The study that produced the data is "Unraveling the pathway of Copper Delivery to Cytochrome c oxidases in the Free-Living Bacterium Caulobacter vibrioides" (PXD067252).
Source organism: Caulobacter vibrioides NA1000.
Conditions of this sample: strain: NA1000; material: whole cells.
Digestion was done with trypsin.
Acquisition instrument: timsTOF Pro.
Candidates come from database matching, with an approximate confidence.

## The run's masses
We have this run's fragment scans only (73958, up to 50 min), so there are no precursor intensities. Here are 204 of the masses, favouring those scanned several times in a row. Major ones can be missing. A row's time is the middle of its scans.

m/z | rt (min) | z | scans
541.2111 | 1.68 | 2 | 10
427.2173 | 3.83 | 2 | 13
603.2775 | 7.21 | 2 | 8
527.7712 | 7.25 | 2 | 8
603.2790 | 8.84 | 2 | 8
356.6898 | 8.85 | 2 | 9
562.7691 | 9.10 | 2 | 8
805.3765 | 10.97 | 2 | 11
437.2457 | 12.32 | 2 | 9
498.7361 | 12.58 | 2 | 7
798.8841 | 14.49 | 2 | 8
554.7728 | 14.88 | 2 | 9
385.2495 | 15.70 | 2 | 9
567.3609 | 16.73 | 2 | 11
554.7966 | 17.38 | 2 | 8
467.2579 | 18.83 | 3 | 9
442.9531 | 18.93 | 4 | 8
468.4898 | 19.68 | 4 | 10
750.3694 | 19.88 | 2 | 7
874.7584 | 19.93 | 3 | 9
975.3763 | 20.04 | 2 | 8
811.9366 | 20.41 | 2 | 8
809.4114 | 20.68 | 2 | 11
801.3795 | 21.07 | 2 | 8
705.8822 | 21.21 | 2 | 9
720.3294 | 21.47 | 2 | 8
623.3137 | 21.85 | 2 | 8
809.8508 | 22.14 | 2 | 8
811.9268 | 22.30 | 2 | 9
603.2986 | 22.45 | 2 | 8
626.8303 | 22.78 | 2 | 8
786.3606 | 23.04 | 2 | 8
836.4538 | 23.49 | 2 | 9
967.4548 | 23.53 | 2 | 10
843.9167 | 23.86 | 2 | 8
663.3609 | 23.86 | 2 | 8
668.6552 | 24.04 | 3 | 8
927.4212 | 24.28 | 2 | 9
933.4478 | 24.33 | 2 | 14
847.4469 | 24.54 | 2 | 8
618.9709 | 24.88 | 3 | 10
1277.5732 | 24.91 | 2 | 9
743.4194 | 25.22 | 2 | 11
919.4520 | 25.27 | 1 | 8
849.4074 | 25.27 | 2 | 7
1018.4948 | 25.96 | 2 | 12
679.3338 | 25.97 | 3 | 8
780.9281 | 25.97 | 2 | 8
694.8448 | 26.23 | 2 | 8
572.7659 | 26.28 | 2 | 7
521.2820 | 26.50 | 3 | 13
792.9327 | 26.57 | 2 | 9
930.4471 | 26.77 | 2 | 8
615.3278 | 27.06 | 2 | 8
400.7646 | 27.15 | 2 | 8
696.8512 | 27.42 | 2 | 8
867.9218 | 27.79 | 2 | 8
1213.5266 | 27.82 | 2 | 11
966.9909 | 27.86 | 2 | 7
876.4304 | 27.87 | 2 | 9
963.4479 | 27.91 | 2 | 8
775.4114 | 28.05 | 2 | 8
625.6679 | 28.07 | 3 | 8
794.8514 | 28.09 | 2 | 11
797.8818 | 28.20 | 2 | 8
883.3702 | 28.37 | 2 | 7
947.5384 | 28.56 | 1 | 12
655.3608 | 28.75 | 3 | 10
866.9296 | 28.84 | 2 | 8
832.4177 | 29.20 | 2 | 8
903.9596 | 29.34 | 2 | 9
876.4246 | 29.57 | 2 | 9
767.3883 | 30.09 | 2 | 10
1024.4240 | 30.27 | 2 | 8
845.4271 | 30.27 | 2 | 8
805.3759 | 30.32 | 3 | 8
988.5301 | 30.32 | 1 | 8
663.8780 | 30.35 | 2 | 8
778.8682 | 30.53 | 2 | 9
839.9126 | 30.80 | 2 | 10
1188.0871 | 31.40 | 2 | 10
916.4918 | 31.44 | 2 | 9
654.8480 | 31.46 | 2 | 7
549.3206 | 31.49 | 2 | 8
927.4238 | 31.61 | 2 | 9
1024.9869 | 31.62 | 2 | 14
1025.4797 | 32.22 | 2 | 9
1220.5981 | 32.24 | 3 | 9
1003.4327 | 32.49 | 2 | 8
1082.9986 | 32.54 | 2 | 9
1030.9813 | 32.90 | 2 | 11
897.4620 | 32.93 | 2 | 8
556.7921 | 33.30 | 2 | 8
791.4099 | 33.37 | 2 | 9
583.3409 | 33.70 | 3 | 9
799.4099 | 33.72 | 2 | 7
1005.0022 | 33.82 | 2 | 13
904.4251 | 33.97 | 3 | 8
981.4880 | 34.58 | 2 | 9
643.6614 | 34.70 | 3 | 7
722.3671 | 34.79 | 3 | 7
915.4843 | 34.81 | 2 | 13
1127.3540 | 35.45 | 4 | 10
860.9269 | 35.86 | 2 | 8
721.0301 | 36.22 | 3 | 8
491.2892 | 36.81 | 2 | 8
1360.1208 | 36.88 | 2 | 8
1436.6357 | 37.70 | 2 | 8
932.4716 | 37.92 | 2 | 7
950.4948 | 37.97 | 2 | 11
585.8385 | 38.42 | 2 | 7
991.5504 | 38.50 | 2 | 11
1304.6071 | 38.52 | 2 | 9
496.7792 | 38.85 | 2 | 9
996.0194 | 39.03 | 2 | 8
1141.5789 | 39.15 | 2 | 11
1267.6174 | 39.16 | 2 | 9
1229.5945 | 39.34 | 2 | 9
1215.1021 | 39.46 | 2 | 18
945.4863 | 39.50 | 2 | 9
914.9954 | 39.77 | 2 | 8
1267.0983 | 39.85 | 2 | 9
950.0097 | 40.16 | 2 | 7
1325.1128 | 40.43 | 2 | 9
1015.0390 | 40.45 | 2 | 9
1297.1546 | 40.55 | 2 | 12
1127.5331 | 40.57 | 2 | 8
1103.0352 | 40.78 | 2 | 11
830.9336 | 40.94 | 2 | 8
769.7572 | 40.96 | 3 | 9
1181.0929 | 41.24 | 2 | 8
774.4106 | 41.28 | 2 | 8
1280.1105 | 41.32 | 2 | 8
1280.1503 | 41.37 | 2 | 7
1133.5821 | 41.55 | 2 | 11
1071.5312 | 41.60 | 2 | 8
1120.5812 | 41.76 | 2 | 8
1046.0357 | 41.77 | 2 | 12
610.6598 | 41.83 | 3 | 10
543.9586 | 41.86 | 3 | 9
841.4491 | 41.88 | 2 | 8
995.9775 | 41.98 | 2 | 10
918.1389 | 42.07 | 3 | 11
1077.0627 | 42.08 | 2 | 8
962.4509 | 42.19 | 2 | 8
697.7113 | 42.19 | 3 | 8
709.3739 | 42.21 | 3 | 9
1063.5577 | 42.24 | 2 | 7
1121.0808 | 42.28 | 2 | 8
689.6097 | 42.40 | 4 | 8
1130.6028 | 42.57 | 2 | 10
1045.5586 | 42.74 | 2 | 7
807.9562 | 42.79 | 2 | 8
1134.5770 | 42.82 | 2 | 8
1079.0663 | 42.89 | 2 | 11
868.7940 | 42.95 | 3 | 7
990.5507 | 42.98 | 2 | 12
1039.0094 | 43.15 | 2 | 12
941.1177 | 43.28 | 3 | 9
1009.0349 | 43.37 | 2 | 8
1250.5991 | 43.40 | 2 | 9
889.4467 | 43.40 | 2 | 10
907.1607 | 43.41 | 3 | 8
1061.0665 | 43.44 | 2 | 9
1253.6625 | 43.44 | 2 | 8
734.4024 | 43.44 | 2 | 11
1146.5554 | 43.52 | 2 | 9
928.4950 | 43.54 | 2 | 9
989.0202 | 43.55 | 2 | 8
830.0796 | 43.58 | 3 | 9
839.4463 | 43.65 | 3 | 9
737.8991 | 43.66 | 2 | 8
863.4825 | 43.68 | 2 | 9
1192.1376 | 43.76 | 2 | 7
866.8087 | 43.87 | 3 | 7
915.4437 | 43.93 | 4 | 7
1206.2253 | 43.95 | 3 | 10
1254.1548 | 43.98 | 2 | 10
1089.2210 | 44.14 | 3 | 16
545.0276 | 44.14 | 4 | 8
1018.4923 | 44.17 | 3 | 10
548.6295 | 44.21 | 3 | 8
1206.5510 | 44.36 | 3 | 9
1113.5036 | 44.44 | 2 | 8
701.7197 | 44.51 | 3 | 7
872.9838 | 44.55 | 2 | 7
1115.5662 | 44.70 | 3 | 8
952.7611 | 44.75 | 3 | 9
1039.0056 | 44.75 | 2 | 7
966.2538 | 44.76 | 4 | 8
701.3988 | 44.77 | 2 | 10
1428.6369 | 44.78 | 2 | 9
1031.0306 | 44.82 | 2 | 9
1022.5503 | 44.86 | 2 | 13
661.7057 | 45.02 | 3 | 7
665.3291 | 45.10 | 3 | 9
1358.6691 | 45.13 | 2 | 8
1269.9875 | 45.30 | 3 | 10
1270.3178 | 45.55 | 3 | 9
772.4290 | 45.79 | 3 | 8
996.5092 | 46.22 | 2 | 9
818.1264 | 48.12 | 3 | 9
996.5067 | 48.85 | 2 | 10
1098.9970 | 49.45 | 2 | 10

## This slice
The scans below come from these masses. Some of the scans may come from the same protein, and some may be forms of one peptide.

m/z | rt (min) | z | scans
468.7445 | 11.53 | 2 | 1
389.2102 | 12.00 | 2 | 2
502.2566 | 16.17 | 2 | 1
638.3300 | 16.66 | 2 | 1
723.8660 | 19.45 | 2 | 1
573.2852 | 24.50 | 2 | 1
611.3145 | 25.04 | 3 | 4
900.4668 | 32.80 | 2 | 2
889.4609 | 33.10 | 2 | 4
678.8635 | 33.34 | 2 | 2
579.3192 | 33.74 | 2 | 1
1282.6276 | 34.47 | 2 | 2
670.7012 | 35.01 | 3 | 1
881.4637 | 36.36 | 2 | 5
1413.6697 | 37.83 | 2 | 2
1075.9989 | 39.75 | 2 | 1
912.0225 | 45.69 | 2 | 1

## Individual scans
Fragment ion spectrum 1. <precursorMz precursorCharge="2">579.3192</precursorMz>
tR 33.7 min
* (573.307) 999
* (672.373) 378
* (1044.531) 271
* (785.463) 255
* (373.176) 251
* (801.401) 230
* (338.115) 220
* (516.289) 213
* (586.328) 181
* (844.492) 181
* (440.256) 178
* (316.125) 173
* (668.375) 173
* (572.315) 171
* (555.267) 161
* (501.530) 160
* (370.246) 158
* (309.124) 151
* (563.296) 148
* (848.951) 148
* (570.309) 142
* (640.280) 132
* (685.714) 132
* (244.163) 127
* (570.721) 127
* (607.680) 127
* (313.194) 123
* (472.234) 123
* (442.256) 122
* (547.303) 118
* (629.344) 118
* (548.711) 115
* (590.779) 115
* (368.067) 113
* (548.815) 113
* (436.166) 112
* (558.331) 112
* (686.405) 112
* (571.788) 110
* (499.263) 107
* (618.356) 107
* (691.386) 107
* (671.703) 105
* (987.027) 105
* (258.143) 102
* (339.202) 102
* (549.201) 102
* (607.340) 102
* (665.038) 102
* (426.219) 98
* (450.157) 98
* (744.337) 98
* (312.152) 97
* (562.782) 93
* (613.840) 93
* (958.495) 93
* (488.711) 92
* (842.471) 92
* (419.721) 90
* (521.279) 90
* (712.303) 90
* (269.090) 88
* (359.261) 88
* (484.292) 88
Ions assigned: 516.289 = y(4), 573.307 = y(5), 672.373 = y(6), 785.463 = y(7), 1044.531 = y(10), 258.143 = b(3), 373.176 = b(4), 499.263 = y(4)-NH3, 570.309 = prec-H2O^2+
Sequence: LGSDLVGINNR
Reliability: 0.99
Runners-up: none found
From: Indole-3-glycerol phosphate synthase (trpC, B8GWP9)

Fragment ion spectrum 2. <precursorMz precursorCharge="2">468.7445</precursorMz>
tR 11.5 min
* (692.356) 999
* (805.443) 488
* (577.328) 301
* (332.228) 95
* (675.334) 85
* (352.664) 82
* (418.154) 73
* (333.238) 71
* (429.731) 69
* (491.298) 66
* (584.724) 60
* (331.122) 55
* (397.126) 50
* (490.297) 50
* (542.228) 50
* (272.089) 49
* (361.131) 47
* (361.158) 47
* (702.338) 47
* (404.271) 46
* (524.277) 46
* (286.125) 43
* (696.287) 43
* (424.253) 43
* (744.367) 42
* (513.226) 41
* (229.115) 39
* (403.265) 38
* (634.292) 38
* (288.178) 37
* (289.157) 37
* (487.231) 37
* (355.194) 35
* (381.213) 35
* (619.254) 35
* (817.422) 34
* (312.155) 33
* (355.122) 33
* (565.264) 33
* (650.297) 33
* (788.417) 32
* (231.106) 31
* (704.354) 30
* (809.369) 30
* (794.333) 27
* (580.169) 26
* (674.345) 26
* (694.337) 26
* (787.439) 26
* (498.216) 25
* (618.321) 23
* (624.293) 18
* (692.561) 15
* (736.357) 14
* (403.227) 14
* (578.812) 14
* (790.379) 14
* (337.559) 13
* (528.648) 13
Ions assigned: 332.228 = y(3), 403.265 = y(4), 490.297 = y(5), 577.328 = y(6), 692.356 = y(7), 805.443 = y(8), 403.227 = y(8)^2+, 790.379 = b(8), 674.345 = y(7)-H2O, 675.334 = y(7)-NH3, 787.439 = y(8)-H2O, 788.417 = y(8)-NH3
Sequence: MLDSSAGKK
Reliability: 0.99
Runners-up: none found
From: PaaI-family thioesterase (CCNA_03760, A0A0H3CE86)

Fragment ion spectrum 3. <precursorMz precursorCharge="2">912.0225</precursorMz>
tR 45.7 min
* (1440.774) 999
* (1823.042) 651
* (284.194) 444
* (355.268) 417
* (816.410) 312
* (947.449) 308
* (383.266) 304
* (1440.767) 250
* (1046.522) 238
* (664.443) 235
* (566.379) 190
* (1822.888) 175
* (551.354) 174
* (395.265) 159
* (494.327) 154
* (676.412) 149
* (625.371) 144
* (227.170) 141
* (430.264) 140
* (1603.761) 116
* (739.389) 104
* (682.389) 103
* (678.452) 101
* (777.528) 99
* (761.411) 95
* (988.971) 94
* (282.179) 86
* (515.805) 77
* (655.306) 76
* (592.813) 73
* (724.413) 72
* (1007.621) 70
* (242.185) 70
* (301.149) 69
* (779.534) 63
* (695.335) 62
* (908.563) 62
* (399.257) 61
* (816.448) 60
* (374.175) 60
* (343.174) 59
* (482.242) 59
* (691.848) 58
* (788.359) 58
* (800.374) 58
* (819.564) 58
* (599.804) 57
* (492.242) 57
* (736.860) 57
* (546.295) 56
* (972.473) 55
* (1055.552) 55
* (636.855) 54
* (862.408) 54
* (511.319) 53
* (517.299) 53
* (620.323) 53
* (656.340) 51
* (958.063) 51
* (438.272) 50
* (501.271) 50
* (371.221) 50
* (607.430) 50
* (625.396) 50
Ions assigned: 430.264 = y(4), 517.299 = y(5), 816.410 = y(8), 947.449 = y(9), 1046.522 = y(10), 636.855 = y(12)^2+, 1440.774 = y(14), 284.194 = b(3), 383.266 = b(4), 551.354 = b(6), 664.443 = b(7), 777.528 = b(8), 1007.621 = b(10), 761.411 = y(15)-H2O^2+, 355.268 = a(4), 1823.042 = prec, 395.265 = int. PALI, 625.371 = int. PALIVM
Sequence: LLGVPALIVMPSDSPSVK
Reliability: 0.99
Runners-up: none found
From: Threo-3-hydroxyaspartate ammonia-lyase (CCNA_03203, A0A0H3CCI7)

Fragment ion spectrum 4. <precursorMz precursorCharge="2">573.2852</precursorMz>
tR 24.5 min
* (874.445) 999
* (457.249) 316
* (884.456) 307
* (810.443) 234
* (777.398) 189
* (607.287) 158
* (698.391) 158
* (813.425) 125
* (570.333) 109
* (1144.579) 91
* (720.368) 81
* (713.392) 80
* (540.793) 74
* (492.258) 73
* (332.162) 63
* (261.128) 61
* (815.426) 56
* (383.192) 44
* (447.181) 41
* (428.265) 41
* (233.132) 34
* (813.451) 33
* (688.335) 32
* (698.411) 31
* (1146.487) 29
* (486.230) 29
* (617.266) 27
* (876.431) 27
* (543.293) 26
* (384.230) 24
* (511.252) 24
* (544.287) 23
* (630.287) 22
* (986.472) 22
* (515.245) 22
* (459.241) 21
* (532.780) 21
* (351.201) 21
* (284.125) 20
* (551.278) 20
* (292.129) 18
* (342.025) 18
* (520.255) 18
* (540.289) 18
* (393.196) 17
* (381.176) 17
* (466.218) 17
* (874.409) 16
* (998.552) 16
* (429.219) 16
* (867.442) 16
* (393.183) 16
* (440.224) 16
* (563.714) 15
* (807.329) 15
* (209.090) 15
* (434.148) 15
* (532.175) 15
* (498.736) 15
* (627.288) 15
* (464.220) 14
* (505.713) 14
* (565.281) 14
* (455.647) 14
Ions assigned: 393.196 = y(3), 492.258 = y(4), 607.287 = y(5), 720.368 = y(6), 777.398 = y(7), 874.445 = y(8), 428.265 = y(4)-CH4SO, 713.392 = y(7)-CH4SO, 810.443 = y(8)-CH4SO, 429.219 = y(8)-NH3^2+, 986.472 = y(9)-NH3, 284.125 = int. EPG, 383.192 = int. PGLD
Sequence: AAEPGLDVM[Oxidation]AR
Reliability: 0.99
Runners-up: none found
From: PaaI-family thioesterase (CCNA_03760, A0A0H3CE86)
Likely also present: M[Oxidation]LADQIPNAR [z=2] - 261.128 = b(2), 332.162 = b(3), 457.249 = y(4), 570.333 = y(5), 688.335 = b(6), 698.391 = y(6), 813.425 = y(7), 884.456 = y(8)

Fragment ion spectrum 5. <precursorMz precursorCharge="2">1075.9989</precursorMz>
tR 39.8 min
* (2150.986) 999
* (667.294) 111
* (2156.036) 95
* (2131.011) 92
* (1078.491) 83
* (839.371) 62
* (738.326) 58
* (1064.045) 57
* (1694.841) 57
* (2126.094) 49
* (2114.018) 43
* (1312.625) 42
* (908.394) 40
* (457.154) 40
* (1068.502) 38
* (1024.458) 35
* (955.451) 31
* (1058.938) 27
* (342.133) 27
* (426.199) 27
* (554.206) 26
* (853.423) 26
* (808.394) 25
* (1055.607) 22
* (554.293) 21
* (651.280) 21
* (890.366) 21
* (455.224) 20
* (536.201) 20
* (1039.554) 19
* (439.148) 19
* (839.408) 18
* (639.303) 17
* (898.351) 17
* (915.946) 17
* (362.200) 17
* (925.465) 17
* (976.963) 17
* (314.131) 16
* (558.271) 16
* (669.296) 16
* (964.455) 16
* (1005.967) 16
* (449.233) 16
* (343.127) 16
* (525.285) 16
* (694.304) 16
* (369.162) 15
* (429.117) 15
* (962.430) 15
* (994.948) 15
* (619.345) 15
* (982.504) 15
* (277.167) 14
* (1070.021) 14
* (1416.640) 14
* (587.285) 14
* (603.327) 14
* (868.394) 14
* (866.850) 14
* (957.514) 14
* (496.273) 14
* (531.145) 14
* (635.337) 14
Ions assigned: 362.200 = y(4), 449.233 = y(5), 808.394 = y(8), 955.451 = y(9), 1312.625 = y(13), 1694.841 = y(17), 342.133 = b(3), 457.154 = b(4), 554.206 = b(5), 667.294 = b(6), 738.326 = b(7), 839.371 = b(8), 1024.458 = b(10), 839.408 = y(17)-NH3^2+, 439.148 = b(4)-H2O, 536.201 = b(5)-H2O, 314.131 = a(3), 2150.986 = prec
Sequence: DPEDPIATGQATFMLDSSAGK
Reliability: 0.99
Runners-up: none found
From: PaaI-family thioesterase (CCNA_03760, A0A0H3CE86)

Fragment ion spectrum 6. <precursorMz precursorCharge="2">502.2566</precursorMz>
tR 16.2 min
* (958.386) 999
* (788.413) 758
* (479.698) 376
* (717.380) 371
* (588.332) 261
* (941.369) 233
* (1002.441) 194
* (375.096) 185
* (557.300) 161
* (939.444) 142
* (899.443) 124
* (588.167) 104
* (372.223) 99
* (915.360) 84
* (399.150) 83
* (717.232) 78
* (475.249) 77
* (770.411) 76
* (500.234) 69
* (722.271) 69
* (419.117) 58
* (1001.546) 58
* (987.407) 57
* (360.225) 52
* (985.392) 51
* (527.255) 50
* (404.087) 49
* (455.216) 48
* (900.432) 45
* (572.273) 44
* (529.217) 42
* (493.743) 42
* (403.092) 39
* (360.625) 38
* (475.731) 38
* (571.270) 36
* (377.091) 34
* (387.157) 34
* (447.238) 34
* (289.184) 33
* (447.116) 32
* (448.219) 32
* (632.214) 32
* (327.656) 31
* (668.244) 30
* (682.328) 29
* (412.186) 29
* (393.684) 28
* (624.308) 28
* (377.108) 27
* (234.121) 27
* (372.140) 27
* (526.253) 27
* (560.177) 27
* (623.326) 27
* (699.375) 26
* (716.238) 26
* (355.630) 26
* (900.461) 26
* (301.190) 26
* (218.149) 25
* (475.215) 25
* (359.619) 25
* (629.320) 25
Ions assigned: 218.149 = y(2), 289.184 = y(3), 360.225 = y(4), 475.249 = y(5), 588.332 = y(6), 717.380 = y(7), 788.413 = y(8), 699.375 = y(7)-H2O, 770.411 = y(8)-H2O, 899.443 = y(9)-NH3, 399.150 = b(4)-NH3, 493.743 = prec-NH3^2+
Sequence: SQAEIDAAAK
Reliability: 0.99
Runners-up: none found
From: Indole-3-glycerol phosphate synthase (trpC, B8GWP9)

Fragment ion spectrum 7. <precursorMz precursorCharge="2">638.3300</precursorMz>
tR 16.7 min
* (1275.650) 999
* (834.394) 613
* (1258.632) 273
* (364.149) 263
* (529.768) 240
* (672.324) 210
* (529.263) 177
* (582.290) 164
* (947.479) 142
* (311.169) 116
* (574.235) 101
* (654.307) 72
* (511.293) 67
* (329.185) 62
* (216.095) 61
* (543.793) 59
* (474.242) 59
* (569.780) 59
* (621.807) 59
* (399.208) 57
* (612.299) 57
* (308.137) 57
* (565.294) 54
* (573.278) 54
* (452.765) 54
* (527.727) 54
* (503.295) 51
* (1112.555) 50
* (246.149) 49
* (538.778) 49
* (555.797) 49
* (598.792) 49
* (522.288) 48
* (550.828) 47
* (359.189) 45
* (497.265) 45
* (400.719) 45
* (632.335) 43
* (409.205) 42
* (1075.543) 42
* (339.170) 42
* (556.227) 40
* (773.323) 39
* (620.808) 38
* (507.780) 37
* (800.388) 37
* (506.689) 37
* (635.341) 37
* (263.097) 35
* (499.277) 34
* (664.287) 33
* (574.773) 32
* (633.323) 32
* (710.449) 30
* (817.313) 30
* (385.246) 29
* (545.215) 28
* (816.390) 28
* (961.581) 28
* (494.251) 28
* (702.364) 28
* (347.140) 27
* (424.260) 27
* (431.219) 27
Ions assigned: 503.295 = y(4), 632.335 = y(5), 834.394 = y(7), 947.479 = y(8), 474.242 = y(8)^2+, 1075.543 = y(9), 329.185 = b(3), 816.390 = y(7)-H2O, 529.263 = y(9)-H2O^2+, 573.278 = y(10)-NH3^2+, 311.169 = b(3)-H2O, 424.260 = b(4)-H2O, 511.293 = b(5)-H2O, 1275.650 = prec
Sequence: LSQLSDEEKAR
Reliability: 0.99
Runners-up: none found
From: Threo-3-hydroxyaspartate ammonia-lyase (CCNA_03203, A0A0H3CCI7)

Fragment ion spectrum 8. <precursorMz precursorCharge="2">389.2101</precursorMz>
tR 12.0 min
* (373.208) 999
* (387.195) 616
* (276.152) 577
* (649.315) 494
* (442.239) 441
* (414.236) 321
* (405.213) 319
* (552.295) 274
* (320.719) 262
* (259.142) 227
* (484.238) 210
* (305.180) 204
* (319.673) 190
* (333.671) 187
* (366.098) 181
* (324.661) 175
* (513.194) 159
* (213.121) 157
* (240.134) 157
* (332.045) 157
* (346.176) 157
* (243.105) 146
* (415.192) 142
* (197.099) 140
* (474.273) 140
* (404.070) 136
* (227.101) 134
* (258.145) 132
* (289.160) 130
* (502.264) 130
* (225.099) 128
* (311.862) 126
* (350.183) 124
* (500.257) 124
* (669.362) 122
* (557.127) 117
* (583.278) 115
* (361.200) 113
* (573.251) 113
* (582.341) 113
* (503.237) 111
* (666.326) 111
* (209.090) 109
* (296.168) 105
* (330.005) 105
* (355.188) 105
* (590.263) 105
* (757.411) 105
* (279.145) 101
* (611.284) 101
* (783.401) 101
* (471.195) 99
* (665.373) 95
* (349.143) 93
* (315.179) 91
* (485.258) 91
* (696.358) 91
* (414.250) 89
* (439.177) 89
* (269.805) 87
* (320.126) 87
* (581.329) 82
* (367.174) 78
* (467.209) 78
Ions assigned: nothing assigned
Sequence: unidentified

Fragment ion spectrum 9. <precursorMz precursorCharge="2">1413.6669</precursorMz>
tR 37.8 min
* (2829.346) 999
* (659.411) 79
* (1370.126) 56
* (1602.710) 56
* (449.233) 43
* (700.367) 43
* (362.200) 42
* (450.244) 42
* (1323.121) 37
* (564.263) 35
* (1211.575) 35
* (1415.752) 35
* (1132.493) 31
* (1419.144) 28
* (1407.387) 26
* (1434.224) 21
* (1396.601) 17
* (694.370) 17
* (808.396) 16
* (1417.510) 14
Compared with scan 5, this peptide measures about 675.34 Da heavier. The peaks in common include scan 5's y(4), y(5) and y(8). Shifted by that mass: scan 5's b(4) to 1132.493 (b(10) here).
Ions assigned: 362.200 = y(4), 449.233 = y(5), 564.263 = y(6), 808.396 = y(8), 1211.575 = y(23)^2+, 1132.493 = b(10)
Sequence: AVAYDRDPEDPIATGQATFMLDSSAGK
Reliability: 0.60
Runners-up: something else - 0.40
From: PaaI-family thioesterase (CCNA_03760, A0A0H3CE86), if the peptide is right

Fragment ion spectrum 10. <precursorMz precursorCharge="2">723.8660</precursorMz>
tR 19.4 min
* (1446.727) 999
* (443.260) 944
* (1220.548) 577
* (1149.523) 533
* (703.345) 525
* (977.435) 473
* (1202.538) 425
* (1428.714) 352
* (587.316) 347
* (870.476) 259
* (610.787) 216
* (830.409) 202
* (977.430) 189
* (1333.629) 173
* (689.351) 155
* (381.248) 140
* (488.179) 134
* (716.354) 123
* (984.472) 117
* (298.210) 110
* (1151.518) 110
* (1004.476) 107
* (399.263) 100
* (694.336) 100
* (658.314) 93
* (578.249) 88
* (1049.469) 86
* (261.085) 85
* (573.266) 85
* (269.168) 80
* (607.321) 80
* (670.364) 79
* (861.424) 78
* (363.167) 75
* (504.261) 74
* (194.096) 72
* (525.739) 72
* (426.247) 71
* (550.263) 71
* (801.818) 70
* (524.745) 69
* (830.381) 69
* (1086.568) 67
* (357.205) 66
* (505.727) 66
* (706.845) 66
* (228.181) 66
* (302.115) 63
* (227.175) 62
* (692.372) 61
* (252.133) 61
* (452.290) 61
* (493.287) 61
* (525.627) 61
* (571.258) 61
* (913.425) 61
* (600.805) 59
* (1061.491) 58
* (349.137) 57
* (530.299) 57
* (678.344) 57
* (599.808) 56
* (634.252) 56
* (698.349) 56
Ions assigned: 443.260 = y(4), 530.299 = y(5), 587.316 = y(6), 716.354 = y(7), 830.409 = y(8), 977.435 = y(9), 524.745 = y(10)^2+, 1149.523 = y(11), 1220.548 = y(12), 610.787 = y(12)^2+, 1333.629 = y(13), 227.175 = b(2), 298.210 = b(3), 399.263 = b(4), 1004.476 = b(10), 698.349 = y(7)-H2O, 984.472 = y(10)-CH4SO, 1202.538 = y(12)-H2O, 658.314 = y(13)-H2O^2+, 381.248 = b(4)-H2O, 452.290 = b(5)-H2O, 1446.727 = prec
Sequence: LIATAM[Oxidation]NEGSPQAK
Reliability: 0.99
Runners-up: none found
From: PaaI-family thioesterase (CCNA_03760, A0A0H3CE86)

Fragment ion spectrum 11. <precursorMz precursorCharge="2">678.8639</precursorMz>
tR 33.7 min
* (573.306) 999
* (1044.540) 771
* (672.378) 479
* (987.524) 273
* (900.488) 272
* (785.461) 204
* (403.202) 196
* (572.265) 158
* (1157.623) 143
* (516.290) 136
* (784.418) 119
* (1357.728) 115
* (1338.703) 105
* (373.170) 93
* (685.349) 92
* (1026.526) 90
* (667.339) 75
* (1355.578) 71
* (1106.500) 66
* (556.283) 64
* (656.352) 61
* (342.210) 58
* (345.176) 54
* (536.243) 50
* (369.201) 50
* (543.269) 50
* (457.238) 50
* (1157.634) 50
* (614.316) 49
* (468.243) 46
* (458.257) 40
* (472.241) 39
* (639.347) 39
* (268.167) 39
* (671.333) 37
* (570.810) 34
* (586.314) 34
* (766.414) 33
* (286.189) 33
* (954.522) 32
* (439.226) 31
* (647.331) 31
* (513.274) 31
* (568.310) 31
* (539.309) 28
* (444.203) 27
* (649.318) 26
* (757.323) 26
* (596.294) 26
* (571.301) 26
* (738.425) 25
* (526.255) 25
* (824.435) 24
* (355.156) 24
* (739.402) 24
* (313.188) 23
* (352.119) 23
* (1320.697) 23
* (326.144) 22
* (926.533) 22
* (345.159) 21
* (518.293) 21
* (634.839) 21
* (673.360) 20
Against scan 1, this peptide measures about 199.09 Da heavier. The peaks in common include scan 1's y(4), y(5), y(6), y(7) and y(10). Moved by the same mass: scan 1's b(3) to 457.238 (b(6) here), b(4) to 572.265 (b(7) here).
Ions assigned: 403.202 = y(3), 516.290 = y(4), 573.306 = y(5), 672.378 = y(6), 785.461 = y(7), 900.488 = y(8), 987.524 = y(9), 1044.540 = y(10), 1157.623 = y(11), 313.188 = b(4), 457.238 = b(6), 572.265 = b(7), 685.349 = b(8), 784.418 = b(9), 954.522 = b(11), 556.283 = y(5)-NH3, 1026.526 = y(10)-H2O, 439.226 = b(6)-H2O, 667.339 = b(8)-H2O, 766.414 = b(9)-H2O, 926.533 = a(11), 373.170 = int. LGSD
Sequence: AGALGSDLVGINNR
Reliability: 0.99
Runners-up: none found
From: Indole-3-glycerol phosphate synthase (trpC, B8GWP9)

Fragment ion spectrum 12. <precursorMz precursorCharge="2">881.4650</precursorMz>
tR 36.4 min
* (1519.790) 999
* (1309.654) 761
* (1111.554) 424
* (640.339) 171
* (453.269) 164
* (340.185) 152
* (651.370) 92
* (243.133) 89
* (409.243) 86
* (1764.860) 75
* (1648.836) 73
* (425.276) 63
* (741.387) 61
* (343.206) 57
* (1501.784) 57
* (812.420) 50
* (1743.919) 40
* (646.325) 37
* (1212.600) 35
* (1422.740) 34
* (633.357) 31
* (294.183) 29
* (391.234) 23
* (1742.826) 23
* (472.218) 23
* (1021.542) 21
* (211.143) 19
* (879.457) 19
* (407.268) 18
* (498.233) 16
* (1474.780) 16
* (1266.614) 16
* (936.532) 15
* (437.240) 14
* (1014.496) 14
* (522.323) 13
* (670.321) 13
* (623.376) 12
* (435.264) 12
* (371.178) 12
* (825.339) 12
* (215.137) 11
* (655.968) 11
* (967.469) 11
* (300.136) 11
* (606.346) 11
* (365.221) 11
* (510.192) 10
Ions assigned: 343.206 = y(3), 640.339 = y(6), 741.387 = y(7), 812.420 = y(8), 1014.496 = y(10), 1111.554 = y(11), 1212.600 = y(12), 1309.654 = y(13), 1422.740 = y(14), 1519.790 = y(15), 1648.836 = y(16), 243.133 = b(2), 340.185 = b(3), 453.269 = b(4), 651.370 = b(6), 879.457 = b(8), 1021.542 = b(10), 646.325 = y(13)-H2O^2+, 1501.784 = y(15)-H2O, 633.357 = b(6)-H2O, 215.137 = a(2), 425.276 = a(4), 623.376 = a(6), 211.143 = int. PL, 300.136 = int. PMA, 409.243 = int. PLPT, 437.240 = int. EPLP, 472.218 = int. PMAAT, 498.233 = int. PTPMA
Sequence: IEPLPTPMAATPAEPAR
Reliability: 0.99
Runners-up: none found
From: Bactofilin A BacA (bacA, A0A0H3C8L7)

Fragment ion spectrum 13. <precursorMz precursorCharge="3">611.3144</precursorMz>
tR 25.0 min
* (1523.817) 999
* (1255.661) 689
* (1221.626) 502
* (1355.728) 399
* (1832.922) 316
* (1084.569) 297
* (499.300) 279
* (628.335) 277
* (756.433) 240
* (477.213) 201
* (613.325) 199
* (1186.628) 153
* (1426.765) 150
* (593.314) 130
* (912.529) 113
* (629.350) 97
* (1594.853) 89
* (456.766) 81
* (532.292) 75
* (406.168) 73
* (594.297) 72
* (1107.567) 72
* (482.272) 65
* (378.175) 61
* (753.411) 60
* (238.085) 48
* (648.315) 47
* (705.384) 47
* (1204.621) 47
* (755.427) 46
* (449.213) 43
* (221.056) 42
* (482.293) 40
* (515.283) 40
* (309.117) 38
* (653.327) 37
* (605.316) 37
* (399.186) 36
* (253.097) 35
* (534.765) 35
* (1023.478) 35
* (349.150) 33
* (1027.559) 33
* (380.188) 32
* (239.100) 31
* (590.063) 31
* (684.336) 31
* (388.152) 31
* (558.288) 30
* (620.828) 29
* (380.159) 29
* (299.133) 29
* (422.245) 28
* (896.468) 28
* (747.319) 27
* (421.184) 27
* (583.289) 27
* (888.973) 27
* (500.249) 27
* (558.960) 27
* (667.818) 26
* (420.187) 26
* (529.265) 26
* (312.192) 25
Ions assigned: 1027.559 = b(11), 1255.661 = b(13), 605.316 = prec-H2O^3+
Sequence: NLSGVVAVTDAEVAEAMR
Reliability: 0.35
Runners-up: something else - 0.65
From: Threo-3-hydroxyaspartate ammonia-lyase (CCNA_03203, A0A0H3CCI7), if the peptide is right

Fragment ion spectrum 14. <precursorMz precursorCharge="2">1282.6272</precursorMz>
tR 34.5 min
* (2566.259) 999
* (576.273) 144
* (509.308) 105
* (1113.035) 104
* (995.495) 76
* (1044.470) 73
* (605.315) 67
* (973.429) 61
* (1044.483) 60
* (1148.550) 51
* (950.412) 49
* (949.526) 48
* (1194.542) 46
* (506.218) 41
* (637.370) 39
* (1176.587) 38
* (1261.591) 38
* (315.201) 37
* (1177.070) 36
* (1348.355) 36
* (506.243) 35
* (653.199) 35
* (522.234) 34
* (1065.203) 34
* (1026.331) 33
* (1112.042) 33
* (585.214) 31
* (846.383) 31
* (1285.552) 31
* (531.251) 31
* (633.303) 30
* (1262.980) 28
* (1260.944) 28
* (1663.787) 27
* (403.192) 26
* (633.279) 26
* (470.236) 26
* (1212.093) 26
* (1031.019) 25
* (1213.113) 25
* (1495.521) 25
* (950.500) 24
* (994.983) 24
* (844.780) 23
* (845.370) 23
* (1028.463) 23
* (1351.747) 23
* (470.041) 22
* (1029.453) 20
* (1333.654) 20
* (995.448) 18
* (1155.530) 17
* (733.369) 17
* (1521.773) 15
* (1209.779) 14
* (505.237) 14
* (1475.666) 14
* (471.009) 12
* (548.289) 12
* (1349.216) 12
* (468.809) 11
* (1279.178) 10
Ions assigned: 315.201 = y(3), 509.308 = y(5), 637.370 = y(6), 994.983 = y(20)^2+, 1112.042 = y(22)^2+, 505.237 = b(6), 576.273 = b(7), 633.303 = b(8), 845.370 = b(10), 973.429 = b(11), 1044.470 = b(12), 1194.542 = b(14)-H2O
Sequence: AAAGAYAGPDQAPAFDAAPVDQPPPAK
Reliability: 0.90
Runners-up: none found
From: BatA-related transmembrane protein (CCNA_02919, A0A0H3CAB1)

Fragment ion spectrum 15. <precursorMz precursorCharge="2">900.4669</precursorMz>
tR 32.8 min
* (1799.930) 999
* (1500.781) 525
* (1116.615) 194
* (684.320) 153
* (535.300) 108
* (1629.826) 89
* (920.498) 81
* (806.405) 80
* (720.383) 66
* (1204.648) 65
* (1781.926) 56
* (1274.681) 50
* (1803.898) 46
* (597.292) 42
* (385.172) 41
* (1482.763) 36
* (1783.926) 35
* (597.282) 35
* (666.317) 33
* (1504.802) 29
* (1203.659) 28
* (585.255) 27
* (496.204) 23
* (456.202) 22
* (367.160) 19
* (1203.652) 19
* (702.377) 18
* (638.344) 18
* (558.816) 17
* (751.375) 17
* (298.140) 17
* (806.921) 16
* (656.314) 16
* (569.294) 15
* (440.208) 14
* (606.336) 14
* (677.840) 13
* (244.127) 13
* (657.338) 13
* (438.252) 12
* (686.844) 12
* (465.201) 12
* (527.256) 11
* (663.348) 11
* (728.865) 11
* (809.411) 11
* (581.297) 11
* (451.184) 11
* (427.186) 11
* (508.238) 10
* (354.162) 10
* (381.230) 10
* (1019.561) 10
Ions assigned: 720.383 = y(6), 1203.659 = y(11), 1500.781 = y(14), 597.292 = b(6), 1482.763 = y(14)-H2O, 569.294 = a(6), 1799.930 = prec, 298.140 = int. AEP
Sequence: DALAEPLALEGRFGQGR
Reliability: 0.60
Runners-up: something else - 0.40
From: BatA-related transmembrane protein (CCNA_02919, A0A0H3CAB1), if the peptide is right

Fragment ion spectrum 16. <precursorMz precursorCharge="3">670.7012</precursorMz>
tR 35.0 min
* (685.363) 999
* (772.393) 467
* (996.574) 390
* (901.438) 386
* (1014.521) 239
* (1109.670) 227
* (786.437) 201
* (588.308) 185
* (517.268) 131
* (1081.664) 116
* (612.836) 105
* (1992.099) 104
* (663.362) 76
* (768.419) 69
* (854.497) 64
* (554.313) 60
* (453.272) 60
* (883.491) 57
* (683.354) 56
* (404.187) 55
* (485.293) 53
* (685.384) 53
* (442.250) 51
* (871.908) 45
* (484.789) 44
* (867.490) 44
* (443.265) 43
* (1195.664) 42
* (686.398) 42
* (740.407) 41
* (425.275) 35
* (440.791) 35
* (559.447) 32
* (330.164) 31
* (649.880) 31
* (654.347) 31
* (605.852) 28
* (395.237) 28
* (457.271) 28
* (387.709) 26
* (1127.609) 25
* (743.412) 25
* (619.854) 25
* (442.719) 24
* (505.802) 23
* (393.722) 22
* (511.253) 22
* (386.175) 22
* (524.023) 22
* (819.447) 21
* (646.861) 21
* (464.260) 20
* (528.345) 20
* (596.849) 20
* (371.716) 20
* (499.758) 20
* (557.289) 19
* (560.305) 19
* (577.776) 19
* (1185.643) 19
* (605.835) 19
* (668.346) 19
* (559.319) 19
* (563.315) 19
Ions assigned: 404.187 = y(3), 517.268 = y(4), 588.308 = y(5), 685.363 = y(6), 772.393 = y(7), 901.438 = y(8), 1014.521 = y(9), 1127.609 = y(10), 612.836 = y(11)^2+, 457.271 = b(5), 685.384 = b(7), 786.437 = b(8), 393.722 = b(8)^2+, 883.491 = b(9), 442.250 = b(9)^2+, 996.574 = b(10), 1109.670 = b(11), 619.854 = b(12)^2+, 663.362 = b(13)^2+, 386.175 = y(3)-H2O, 668.346 = y(6)-NH3, 654.347 = y(12)-H2O^2+, 768.419 = b(8)-H2O, 1081.664 = a(11), 330.164 = int. VET, 425.275 = int. TPLI, 453.272 = int. PLIE, 511.253 = int. PALND
Sequence: LKGSAVETPLIESPALNDR
Reliability: 0.99
Runners-up: none found
From: Threo-3-hydroxyaspartate ammonia-lyase (CCNA_03203, A0A0H3CCI7)

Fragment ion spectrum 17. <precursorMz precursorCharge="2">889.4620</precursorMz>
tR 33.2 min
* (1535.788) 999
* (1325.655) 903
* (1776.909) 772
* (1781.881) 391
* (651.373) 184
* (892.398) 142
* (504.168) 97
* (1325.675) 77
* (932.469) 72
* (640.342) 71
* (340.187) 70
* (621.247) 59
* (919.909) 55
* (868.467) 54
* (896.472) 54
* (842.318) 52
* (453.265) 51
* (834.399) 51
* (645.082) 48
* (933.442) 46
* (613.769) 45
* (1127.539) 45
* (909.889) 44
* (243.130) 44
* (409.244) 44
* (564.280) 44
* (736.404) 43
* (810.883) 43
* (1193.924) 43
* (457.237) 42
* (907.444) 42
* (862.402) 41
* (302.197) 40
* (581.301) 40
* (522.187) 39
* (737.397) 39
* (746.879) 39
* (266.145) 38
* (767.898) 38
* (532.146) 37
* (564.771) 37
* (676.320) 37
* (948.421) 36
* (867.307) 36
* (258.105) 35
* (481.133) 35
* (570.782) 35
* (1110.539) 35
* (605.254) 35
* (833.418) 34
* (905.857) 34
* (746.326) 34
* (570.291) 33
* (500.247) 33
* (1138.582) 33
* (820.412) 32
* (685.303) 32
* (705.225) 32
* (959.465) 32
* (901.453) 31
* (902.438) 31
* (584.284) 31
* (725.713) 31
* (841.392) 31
Against scan 12, this peptide measures about 15.99 Da heavier. The peaks in common include that scan's b(3), b(6) and y(6). Shifted by that mass: scan 12's y(13) to 1325.655, y(15) to 1535.788.
Ions assigned: 640.342 = y(6), 564.280 = y(11)^2+, 1325.655 = y(13), 1535.788 = y(15), 340.187 = b(3), 651.373 = b(6), 1138.582 = b(11), 409.244 = int. PLPT
Sequence: IEPLPTPM[Oxidation]AATPAEPAR
Reliability: 0.90
Runners-up: none found
From: Bactofilin A BacA (bacA, A0A0H3C8L7)

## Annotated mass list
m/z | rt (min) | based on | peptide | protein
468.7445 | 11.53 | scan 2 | MLDSSAGKK | PaaI-family thioesterase (A0A0H3CE86)
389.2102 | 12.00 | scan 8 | unassigned | -
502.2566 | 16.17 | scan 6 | SQAEIDAAAK | trpC
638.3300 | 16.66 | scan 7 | LSQLSDEEKAR | Threo-3-hydroxyaspartate ammonia-lyase (A0A0H3CCI7)
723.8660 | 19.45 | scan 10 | LIATAM[Oxidation]NEGSPQAK | PaaI-family thioesterase (A0A0H3CE86)
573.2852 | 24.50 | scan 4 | AAEPGLDVM[Oxidation]AR | PaaI-family thioesterase (A0A0H3CE86)
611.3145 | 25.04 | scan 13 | NLSGVVAVTDAEVAEAMR (only a guess) | Threo-3-hydroxyaspartate ammonia-lyase (A0A0H3CCI7), if the peptide is right
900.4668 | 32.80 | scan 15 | DALAEPLALEGRFGQGR (uncertain) | BatA-related transmembrane protein (A0A0H3CAB1), if the peptide is right
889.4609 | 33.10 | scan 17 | IEPLPTPM[Oxidation]AATPAEPAR | bacA
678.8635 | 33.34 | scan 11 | AGALGSDLVGINNR | trpC
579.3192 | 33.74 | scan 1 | LGSDLVGINNR | trpC
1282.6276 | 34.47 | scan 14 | AAAGAYAGPDQAPAFDAAPVDQPPPAK | BatA-related transmembrane protein (A0A0H3CAB1)
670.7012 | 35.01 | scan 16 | LKGSAVETPLIESPALNDR | Threo-3-hydroxyaspartate ammonia-lyase (A0A0H3CCI7)
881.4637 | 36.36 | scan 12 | IEPLPTPMAATPAEPAR | bacA
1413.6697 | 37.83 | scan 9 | AVAYDRDPEDPIATGQATFMLDSSAGK (uncertain) | PaaI-family thioesterase (A0A0H3CE86), if the peptide is right
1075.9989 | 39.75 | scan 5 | DPEDPIATGQATFMLDSSAGK | PaaI-family thioesterase (A0A0H3CE86)
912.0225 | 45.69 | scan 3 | LLGVPALIVMPSDSPSVK | Threo-3-hydroxyaspartate ammonia-lyase (A0A0H3CCI7)

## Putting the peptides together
- Scans 1, 6 and 11: 3 peptides of Indole-3-glycerol phosphate synthase (trpC, B8GWP9). These scans cover residues 24-33 and 180-193 of its 262 residues.
- Scans 2, 4, 5 and 10: 4 peptides of PaaI-family thioesterase (CCNA_03760, A0A0H3CE86). These scans cover residues 9-22, 94-104 and 125-146 of its 166 residues. Scan 9 may belong here too.
- Scans 3, 7 and 16: 3 peptides of Threo-3-hydroxyaspartate ammonia-lyase (CCNA_03203, A0A0H3CCI7). These scans cover residues 15-33, 60-70 and 90-107 of its 325 residues. Scan 13 may belong here too.